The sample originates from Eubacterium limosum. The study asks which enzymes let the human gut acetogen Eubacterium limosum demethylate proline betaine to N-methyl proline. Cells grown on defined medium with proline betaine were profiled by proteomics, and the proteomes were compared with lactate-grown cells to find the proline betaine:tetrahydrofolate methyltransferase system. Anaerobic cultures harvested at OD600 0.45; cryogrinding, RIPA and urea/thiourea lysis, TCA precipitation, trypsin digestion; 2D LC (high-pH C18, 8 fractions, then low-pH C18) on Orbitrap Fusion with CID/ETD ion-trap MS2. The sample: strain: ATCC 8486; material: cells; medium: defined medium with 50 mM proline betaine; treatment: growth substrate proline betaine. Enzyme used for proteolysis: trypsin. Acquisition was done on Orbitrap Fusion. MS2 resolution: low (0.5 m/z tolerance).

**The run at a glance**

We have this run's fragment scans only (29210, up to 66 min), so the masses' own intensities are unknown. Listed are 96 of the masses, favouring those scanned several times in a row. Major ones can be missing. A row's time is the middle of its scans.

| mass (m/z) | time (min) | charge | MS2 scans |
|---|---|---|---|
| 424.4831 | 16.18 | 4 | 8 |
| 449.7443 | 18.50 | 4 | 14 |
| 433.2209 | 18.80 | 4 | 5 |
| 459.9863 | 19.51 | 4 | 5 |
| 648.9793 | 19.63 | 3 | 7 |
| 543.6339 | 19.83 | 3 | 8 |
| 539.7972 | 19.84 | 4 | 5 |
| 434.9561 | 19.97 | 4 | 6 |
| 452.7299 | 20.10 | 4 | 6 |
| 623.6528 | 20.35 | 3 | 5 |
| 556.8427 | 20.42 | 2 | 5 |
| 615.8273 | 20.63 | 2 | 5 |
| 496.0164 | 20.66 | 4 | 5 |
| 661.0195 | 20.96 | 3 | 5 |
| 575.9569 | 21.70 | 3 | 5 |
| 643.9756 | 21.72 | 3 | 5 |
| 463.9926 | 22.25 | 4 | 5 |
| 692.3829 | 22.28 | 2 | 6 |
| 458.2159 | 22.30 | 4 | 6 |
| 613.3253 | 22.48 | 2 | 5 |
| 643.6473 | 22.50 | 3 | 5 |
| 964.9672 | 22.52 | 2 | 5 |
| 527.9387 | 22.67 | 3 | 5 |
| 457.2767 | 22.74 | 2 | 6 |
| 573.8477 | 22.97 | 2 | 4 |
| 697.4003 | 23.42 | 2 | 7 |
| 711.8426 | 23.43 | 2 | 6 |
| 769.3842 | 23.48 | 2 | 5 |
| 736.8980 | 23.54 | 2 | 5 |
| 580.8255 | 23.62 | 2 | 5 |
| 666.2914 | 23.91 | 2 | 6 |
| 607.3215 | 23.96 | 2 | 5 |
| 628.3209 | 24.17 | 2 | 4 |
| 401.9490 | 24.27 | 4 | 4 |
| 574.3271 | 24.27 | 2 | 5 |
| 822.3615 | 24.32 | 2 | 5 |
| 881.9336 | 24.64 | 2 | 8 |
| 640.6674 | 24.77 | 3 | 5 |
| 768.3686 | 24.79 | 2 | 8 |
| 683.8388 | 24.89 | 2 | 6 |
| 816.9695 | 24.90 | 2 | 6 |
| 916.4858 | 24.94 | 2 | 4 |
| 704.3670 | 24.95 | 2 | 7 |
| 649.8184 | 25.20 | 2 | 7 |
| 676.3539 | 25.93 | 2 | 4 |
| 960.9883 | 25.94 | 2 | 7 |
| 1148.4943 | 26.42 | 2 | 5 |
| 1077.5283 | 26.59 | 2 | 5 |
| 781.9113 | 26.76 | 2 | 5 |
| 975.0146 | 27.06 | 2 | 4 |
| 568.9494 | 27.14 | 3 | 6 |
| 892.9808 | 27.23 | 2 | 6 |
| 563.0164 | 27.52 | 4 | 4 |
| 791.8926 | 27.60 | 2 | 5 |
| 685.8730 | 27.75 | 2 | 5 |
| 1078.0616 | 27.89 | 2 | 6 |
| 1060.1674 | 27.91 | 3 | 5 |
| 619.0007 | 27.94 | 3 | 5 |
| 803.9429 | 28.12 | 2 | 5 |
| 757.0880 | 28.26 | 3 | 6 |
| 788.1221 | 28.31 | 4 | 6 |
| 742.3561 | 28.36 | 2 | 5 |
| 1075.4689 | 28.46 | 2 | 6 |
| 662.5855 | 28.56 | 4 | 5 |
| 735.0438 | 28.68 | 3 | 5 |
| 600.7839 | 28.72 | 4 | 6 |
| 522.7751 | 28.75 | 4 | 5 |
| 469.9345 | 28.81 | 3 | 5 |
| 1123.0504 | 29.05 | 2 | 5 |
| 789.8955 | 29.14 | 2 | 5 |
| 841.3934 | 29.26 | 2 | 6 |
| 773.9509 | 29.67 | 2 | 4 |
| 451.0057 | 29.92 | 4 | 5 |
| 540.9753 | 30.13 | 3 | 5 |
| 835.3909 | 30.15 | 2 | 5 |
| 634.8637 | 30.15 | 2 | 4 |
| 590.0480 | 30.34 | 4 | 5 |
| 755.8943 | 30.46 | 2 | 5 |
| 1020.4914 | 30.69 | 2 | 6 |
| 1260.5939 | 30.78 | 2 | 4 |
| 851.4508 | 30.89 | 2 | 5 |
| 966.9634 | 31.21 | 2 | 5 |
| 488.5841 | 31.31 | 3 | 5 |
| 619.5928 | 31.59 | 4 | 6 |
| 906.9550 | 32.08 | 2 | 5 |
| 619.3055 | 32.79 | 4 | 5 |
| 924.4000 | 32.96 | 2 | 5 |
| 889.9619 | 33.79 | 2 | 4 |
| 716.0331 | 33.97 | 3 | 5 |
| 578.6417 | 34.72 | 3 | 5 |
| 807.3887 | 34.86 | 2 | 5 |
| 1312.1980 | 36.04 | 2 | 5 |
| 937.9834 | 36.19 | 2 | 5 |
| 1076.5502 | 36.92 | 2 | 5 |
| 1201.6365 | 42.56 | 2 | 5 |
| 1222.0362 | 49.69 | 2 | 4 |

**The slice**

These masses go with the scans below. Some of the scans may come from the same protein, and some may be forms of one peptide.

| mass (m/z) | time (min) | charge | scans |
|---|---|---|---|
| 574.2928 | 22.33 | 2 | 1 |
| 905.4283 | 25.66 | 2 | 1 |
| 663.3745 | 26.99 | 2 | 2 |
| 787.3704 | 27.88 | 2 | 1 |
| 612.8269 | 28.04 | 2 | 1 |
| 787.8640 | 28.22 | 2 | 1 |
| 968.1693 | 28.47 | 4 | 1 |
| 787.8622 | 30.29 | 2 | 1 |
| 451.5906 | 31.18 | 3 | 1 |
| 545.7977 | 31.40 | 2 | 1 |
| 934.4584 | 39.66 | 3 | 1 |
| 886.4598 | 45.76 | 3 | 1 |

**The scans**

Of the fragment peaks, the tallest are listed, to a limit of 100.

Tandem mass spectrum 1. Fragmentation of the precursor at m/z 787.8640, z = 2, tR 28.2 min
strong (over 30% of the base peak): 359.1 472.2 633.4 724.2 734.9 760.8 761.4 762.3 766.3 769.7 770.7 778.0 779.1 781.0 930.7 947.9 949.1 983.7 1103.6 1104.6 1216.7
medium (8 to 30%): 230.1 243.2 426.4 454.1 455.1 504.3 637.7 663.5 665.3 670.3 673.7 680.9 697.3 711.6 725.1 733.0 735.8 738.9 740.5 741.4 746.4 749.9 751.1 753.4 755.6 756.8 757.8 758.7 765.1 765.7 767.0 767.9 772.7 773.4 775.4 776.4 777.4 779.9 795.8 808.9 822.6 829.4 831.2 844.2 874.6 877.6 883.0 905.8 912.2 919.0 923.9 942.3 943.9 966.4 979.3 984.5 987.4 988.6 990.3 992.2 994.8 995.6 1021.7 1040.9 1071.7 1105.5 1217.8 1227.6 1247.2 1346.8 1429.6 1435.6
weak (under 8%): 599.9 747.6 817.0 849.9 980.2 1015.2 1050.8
Peak annotations: {"1103.6": "y9", "1104.6": "y9 M+1", "779.1": "precursor-18^2+", "472.2": "b4", "1216.7": "y10", "359.1": "b3", "633.4": "y5", "746.4": "y6", "829.4": "b7", "230.1": "b2", "988.6": "y8", "874.6": "y7", "1217.8": "y10 M+1", "504.3": "y4", "599.9": "y10-18^2+"}
Potential peptides:
#1 NDELN(deam)NQLEDLEK (prob. 95%)
#2 NDELNN(deam)QLEDLEK (prob. 5%)
Protein: DUF881 domain-containing protein (B2M23_19250, A0AAC9W4W1)

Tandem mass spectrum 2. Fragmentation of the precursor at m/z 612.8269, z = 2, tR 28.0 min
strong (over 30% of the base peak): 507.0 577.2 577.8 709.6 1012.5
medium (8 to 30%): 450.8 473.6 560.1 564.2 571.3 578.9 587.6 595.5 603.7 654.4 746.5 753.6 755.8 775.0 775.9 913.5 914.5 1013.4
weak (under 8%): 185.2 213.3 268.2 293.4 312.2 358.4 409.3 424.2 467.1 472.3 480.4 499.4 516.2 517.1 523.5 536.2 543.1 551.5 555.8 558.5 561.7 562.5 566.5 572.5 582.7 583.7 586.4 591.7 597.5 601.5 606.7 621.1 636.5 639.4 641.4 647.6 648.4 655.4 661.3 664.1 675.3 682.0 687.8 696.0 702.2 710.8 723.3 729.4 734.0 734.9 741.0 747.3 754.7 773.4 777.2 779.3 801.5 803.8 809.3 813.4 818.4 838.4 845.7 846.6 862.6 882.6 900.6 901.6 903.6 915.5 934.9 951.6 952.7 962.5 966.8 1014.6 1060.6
Peak annotations: {"507.0": "y8^2+", "1012.5": "y8", "654.4": "y5", "913.5": "y7", "1013.4": "y8 M+1", "603.7": "precursor-18^2+", "753.6": "y6", "571.3": "b5", "914.5": "y7 M+1", "424.2": "y3", "523.5": "y4", "185.2": "a2", "472.3": "b4", "754.7": "y6 M+1", "801.5": "b7", "312.2": "b3", "655.4": "y5 M+1", "213.3": "b2"}
Potential peptides:
#1 VIVC(cam)VMVNYK (prob. 99%)
Protein: Phosphopantetheine adenylyltransferase (coaD, A0AAC9QUE1)

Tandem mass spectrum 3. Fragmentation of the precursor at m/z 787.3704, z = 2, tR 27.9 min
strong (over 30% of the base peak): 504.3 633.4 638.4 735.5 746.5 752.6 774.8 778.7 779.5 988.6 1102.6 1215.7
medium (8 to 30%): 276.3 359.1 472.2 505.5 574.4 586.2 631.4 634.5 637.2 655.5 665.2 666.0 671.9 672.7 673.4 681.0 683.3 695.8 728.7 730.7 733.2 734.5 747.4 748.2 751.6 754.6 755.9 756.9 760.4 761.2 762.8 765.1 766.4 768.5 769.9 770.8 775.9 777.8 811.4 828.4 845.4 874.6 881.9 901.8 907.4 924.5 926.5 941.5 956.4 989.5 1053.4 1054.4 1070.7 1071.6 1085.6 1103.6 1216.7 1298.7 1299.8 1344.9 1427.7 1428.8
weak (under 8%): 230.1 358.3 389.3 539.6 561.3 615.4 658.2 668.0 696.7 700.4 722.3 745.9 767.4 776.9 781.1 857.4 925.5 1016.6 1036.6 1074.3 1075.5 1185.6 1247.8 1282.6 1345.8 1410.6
Relative to scan 1, the neutral mass is about 0.99 Da lighter. Shared peaks include scan 1's b2, b3, b4, y4, y5, y6, y7 and y8.
Peak annotations: {"778.7": "precursor-18^2+", "1102.6": "y9", "504.3": "y4", "746.5": "y6", "988.6": "y8", "633.4": "y5", "1215.7": "y10", "1103.6": "y9 M+1", "1427.7": "b12", "1053.4": "b9-17", "1216.7": "y10 M+1", "359.1": "b3", "1070.7": "b9", "924.5": "b8-17", "989.5": "y8 M+1", "874.6": "y7", "811.4": "b7-17", "1428.8": "b12 M+1", "941.5": "b8", "472.2": "b4", "730.7": "y12^2+", "747.4": "y6 M+1", "1298.7": "b11", "828.4": "b7", "1054.4": "b9-17 M+1", "586.2": "b5", "276.3": "y2", "1085.6": "y9-17", "505.5": "y4 M+1", "1071.6": "b9 M+1", "634.5": "y5 M+1", "683.3": "b6-17", "1299.8": "b11 M+1", "230.1": "b2", "1185.6": "b10", "857.4": "y7-17", "1410.6": "b12-17", "389.3": "y3", "700.4": "b6", "925.5": "b8-17 M+1", "615.4": "y5-18"}
Potential peptides:
#1 NDELNNQLEDLEK (prob. 99%)
Protein: DUF881 domain-containing protein (B2M23_19250, A0AAC9W4W1)

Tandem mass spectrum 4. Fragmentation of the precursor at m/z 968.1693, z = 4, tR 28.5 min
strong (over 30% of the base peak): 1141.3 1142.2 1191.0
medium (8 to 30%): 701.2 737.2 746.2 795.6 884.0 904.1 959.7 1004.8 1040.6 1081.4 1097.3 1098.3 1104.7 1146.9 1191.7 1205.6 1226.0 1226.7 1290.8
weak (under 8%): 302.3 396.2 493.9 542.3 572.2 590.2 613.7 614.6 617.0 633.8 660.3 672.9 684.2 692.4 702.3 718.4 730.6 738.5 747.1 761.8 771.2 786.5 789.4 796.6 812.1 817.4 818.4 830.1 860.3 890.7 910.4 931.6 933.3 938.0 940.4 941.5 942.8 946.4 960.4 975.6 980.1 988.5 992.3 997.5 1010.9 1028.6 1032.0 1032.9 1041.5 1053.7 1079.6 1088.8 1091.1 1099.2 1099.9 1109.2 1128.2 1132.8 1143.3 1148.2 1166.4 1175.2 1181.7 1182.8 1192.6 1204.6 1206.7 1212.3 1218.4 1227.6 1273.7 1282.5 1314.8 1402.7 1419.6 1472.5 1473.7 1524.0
Peak annotations: no assignments
Potential peptides: unknown

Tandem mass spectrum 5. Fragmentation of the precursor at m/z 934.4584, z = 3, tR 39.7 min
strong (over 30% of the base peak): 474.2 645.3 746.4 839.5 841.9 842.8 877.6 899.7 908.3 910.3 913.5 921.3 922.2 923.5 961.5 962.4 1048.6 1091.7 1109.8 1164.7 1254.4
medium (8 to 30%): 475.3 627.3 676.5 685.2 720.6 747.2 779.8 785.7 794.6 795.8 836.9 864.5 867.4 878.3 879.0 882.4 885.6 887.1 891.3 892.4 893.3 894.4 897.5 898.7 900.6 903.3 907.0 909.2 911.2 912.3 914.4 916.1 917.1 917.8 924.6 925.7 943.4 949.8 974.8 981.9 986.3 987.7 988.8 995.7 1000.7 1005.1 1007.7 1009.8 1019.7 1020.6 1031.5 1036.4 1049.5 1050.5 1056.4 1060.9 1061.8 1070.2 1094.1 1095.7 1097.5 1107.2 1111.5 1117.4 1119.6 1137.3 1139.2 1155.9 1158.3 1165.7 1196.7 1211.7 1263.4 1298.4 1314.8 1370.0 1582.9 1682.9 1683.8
Peak annotations: {"961.5": "y9", "877.6": "b19^2+", "921.3": "b20^2+", "1048.6": "y10", "474.2": "y4", "645.3": "b7", "962.4": "y9 M+1", "841.9": "b18^2+", "746.4": "b8", "1049.5": "y10 M+1", "943.4": "y9-18", "1119.6": "y11", "475.3": "y4 M+1", "676.5": "b15-18^2+", "1005.1": "b22^2+", "1683.8": "b18 M+1", "864.5": "y8", "1682.9": "b18", "627.3": "b7-18"}
Potential peptides:
#1 C(cam)AGGEAVTPTGAAILAELASPADGFPAMR (prob. 90%)
Protein: TIGR00299 family protein (B2M23_11065, A0AAC9QUR3)

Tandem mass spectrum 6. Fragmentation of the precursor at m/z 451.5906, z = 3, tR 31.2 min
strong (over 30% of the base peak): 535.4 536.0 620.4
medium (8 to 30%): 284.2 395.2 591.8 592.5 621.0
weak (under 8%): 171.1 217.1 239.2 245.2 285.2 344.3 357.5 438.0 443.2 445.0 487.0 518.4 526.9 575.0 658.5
Peak annotations: {"535.4": "y9^2+", "620.4": "y11^2+", "591.8": "y10^2+", "395.2": "y10^3+", "284.2": "b3", "171.1": "b2", "487.0": "y8^2+", "357.5": "y9^3+"}
Potential peptides:
#1 LGLPGFHLEIEK (prob. 99%)
Protein: TIGR00299 family protein (B2M23_11065, A0AAC9QUR3)

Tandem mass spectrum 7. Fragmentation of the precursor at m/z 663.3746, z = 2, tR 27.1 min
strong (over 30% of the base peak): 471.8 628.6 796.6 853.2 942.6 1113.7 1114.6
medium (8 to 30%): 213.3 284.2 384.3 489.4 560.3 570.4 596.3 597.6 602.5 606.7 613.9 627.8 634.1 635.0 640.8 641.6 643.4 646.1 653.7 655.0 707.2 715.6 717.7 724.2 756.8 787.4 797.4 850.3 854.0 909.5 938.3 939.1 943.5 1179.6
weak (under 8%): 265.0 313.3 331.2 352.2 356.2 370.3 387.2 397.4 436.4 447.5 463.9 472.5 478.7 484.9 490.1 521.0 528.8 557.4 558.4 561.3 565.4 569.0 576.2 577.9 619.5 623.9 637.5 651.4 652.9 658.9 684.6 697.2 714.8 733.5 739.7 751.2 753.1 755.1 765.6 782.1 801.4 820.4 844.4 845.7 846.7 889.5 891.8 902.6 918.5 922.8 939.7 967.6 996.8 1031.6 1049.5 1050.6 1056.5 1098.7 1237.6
Peak annotations: {"942.6": "y9", "471.8": "y9^2+", "1113.7": "y11", "943.5": "y9 M+1", "613.9": "y12^2+", "384.3": "b4", "489.4": "y5", "707.2": "b7-17", "602.5": "y6", "213.3": "b2", "1179.6": "b12", "717.7": "y7", "1049.5": "b11-17", "356.2": "a4", "820.4": "b8-17", "331.2": "y3", "313.3": "y3-18", "1056.5": "y10"}
Potential peptides:
#1 VIGNPQDLSAAIK (prob. 99%)
Protein: DUF881 domain-containing protein (B2M23_19250, A0AAC9W4W1)

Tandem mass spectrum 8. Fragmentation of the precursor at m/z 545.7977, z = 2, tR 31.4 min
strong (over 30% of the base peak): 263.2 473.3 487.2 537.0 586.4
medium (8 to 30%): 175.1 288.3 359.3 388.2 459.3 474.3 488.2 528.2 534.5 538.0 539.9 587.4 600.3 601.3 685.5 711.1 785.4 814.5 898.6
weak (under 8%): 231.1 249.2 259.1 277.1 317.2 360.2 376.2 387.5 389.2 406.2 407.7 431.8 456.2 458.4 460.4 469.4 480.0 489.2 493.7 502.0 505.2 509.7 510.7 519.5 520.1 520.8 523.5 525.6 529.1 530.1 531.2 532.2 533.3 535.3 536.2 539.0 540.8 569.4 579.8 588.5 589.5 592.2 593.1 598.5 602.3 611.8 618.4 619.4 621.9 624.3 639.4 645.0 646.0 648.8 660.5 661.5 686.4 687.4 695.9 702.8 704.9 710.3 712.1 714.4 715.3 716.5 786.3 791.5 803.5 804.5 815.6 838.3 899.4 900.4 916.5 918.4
Peak annotations: {"537.0": "precursor-18^2+", "586.4": "y5", "473.3": "y4", "487.2": "b4-18", "587.4": "y5 M+1", "600.3": "b5-18", "388.2": "b3-18", "488.2": "b4-18 M+1", "474.3": "y4 M+1", "685.5": "y6", "359.3": "y3", "288.3": "y2", "785.4": "b7-18", "814.5": "y7", "601.3": "b5-18 M+1", "175.1": "y1", "898.6": "b8-18", "389.2": "b3-18 M+1", "505.2": "b4", "618.4": "b5", "815.6": "y7 M+1", "360.2": "y3 M+1", "686.4": "y6 M+1", "259.1": "b2-18", "916.5": "b8", "803.5": "b7", "277.1": "b2", "406.2": "b3", "619.4": "b5 M+1", "714.4": "b6-18", "804.5": "b7 M+1", "249.2": "a2"}
Potential peptides:
#1 EFEVLNALR (prob. 99%)
Protein: TIGR00299 family protein (B2M23_11065, A0AAC9QUR3)

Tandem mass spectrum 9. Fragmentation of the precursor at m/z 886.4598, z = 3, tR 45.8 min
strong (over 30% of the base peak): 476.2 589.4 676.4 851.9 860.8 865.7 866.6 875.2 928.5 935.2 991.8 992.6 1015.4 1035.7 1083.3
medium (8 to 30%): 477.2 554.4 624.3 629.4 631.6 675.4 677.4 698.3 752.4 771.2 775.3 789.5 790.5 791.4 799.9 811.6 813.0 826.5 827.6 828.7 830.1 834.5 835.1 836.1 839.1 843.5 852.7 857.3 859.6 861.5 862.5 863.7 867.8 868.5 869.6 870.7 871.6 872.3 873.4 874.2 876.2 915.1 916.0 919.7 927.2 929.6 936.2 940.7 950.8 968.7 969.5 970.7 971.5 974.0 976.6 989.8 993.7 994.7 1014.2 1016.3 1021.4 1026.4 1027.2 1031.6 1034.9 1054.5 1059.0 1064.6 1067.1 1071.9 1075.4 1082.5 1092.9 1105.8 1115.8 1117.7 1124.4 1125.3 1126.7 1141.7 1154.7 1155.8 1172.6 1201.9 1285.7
Peak annotations: {"991.8": "b20^2+", "676.4": "y6", "935.2": "b19^2+", "865.7": "y17^2+", "860.8": "y8", "476.2": "y4", "589.4": "y5", "1015.4": "y20^2+", "928.5": "b9", "915.1": "y18^2+", "789.5": "y7", "677.4": "y6 M+1", "1071.9": "y21^2+", "835.1": "b17^2+", "929.6": "b9 M+1", "629.4": "b6", "771.2": "b15^2+", "1117.7": "y11", "790.5": "y7 M+1", "1285.7": "y25^2+", "477.2": "y4 M+1", "971.5": "y19^2+ or y9-18"}
Potential peptides:
#1 SSDLLLSLVNELNAAGAEAISIN(deam)GER (prob. 95%)
Protein: DUF881 domain-containing protein (B2M23_19250, A0AAC9W4W1)

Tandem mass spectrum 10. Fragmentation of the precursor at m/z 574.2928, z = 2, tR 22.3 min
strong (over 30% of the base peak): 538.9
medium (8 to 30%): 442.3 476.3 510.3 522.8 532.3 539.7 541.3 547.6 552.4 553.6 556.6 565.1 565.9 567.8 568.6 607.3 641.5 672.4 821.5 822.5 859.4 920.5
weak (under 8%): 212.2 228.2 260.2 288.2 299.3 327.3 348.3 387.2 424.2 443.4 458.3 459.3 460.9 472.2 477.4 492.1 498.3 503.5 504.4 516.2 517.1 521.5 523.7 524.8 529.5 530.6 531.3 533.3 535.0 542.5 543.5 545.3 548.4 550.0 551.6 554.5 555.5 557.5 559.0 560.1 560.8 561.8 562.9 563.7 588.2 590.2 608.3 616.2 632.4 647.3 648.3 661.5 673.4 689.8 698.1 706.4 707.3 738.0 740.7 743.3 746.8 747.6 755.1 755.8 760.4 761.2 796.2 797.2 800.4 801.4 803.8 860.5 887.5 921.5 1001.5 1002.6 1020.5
Peak annotations: {"538.9": "y10^2+", "821.5": "y7", "607.3": "y5", "920.5": "y8", "541.3": "b6", "822.5": "y7 M+1", "476.3": "y4", "510.3": "y9^2+", "672.4": "b7", "442.3": "b5", "706.4": "y6", "800.4": "b8", "327.3": "b4", "608.3": "y5 M+1", "348.3": "y3", "228.2": "b3", "542.5": "b6 M+1", "921.5": "y8 M+1", "707.3": "y6 M+1", "299.3": "a4", "887.5": "b9", "801.4": "b8 M+1", "673.4": "b7 M+1", "443.4": "b5 M+1", "477.4": "y4 M+1"}
Potential peptides:
#1 AGVVDVMQSNK (prob. 99%)
Protein: DUF881 domain-containing protein (B2M23_19250, A0AAC9W4W1)

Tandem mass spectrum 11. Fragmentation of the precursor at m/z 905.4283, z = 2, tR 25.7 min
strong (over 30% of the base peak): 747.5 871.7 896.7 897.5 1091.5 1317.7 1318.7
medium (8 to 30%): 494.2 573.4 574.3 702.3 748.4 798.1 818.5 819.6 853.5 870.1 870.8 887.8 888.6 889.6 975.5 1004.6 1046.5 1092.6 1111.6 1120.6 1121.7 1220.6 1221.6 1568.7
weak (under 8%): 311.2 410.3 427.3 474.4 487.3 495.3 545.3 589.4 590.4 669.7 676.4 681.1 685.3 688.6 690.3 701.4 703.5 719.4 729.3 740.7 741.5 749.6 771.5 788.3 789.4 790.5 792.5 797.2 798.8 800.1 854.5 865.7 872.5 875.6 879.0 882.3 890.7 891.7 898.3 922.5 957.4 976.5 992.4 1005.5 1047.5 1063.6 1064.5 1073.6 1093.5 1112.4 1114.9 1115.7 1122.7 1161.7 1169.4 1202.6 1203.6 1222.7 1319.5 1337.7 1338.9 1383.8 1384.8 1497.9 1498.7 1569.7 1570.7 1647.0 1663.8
Peak annotations: {"896.7": "precursor-18^2+", "747.5": "y7", "1091.5": "y11", "1120.6": "b11", "1220.6": "y12", "1121.7": "b11 M+1", "818.5": "y8", "573.4": "b5-17", "1221.6": "b12", "889.6": "y9", "748.4": "y7 M+1", "1092.6": "y11 M+1", "1046.5": "b10-17", "1568.7": "y15", "975.5": "b9-17", "819.6": "y8 M+1", "574.3": "b5-17 M+1", "702.3": "b6-17", "1004.6": "y10", "1497.9": "y14", "1063.6": "b10", "1383.8": "y13", "890.7": "y9 M+1", "1005.5": "y10 M+1", "1047.5": "b10-17 M+1", "690.3": "y6", "1222.7": "b12 M+1", "789.4": "b7-17", "1498.7": "y14 M+1", "589.4": "y5", "1569.7": "y15 M+1", "1064.5": "b10 M+1", "410.3": "b4-17", "1073.6": "y11-18", "1202.6": "y12-18", "719.4": "b6", "992.4": "b9", "976.5": "b9-17 M+1", "474.4": "y4", "701.4": "b6-18", "790.5": "b7-17 M+1", "788.3": "b7-18", "427.3": "b4"}
Potential peptides:
#1 QLANYESDAAGTDDVIK (prob. 99%)
Protein: DUF881 domain-containing protein (B2M23_19250, A0AAC9W4W1)

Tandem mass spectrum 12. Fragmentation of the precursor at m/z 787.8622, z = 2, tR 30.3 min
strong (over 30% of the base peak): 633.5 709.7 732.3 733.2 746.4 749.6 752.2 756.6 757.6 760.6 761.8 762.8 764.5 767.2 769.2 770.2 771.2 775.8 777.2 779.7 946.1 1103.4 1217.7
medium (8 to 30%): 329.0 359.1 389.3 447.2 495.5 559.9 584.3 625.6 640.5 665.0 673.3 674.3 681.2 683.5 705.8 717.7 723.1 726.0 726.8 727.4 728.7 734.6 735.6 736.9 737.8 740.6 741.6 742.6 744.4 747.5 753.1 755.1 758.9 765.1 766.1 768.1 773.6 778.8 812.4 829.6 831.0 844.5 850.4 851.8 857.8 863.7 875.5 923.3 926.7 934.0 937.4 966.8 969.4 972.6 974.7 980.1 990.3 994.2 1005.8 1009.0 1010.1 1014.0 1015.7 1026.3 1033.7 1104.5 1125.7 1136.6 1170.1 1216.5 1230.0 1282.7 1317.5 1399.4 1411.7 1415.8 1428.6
Same precursor as scan 1, but 2 min later. A modification may sit on another residue here, which would move the fragments between the two sites. The peaks in common include scan 1's b3, y5, y6, y9 and y10.
Peak annotations: {"1103.4": "y9", "633.5": "y5", "779.7": "precursor-17^2+", "746.4": "y6", "875.5": "y7", "778.8": "precursor-18^2+", "1104.5": "y9 M+1", "673.3": "y11^2+", "389.3": "y3", "1428.6": "b12", "747.5": "y6 M+1", "359.1": "b3", "1216.5": "y10", "495.5": "y8^2+"}
Potential peptides:
#1 NDELNNQ(deam)LEDLEK (prob. 75%)
#2 NDELNN(deam)QLEDLEK (prob. 5%)
Protein: DUF881 domain-containing protein (B2M23_19250, A0AAC9W4W1)

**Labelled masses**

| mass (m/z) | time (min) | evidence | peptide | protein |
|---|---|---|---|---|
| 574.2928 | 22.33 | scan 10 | AGVVDVMQSNK | DUF881 domain-containing protein (A0AAC9W4W1) |
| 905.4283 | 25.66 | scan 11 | QLANYESDAAGTDDVIK | DUF881 domain-containing protein (A0AAC9W4W1) |
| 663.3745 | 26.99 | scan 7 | VIGNPQDLSAAIK | DUF881 domain-containing protein (A0AAC9W4W1) |
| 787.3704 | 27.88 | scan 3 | NDELNNQLEDLEK | DUF881 domain-containing protein (A0AAC9W4W1) |
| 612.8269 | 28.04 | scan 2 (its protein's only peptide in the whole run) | VIVC(cam)VMVNYK | coaD (rests on one peptide) |
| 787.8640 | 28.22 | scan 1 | NDELN(deam)NQLEDLEK (site uncertain) | DUF881 domain-containing protein (A0AAC9W4W1) |
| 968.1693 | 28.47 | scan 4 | unknown | - |
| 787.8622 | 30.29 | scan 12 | NDELNNQ(deam)LEDLEK (site uncertain) | DUF881 domain-containing protein (A0AAC9W4W1) |
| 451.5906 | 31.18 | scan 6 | LGLPGFHLEIEK | TIGR00299 family protein (A0AAC9QUR3) |
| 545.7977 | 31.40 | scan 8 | EFEVLNALR | TIGR00299 family protein (A0AAC9QUR3) |
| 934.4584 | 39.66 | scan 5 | C(cam)AGGEAVTPTGAAILAELASPADGFPAMR | TIGR00299 family protein (A0AAC9QUR3) |
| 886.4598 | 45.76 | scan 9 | SSDLLLSLVNELNAAGAEAISIN(deam)GER | DUF881 domain-containing protein (A0AAC9W4W1) |

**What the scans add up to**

- Scans 1, 3, 7, 9, 10, 11 and 12: 5 peptides of DUF881 domain-containing protein (B2M23_19250, A0AAC9W4W1). These scans cover residues 53-82, 124-149, 178-190 and 193-203 of its 238 residues.
- Scans 5, 6 and 8: 3 peptides of TIGR00299 family protein (B2M23_11065, A0AAC9QUR3). These scans cover residues 38-49, 186-214 and 226-234 of its 242 residues.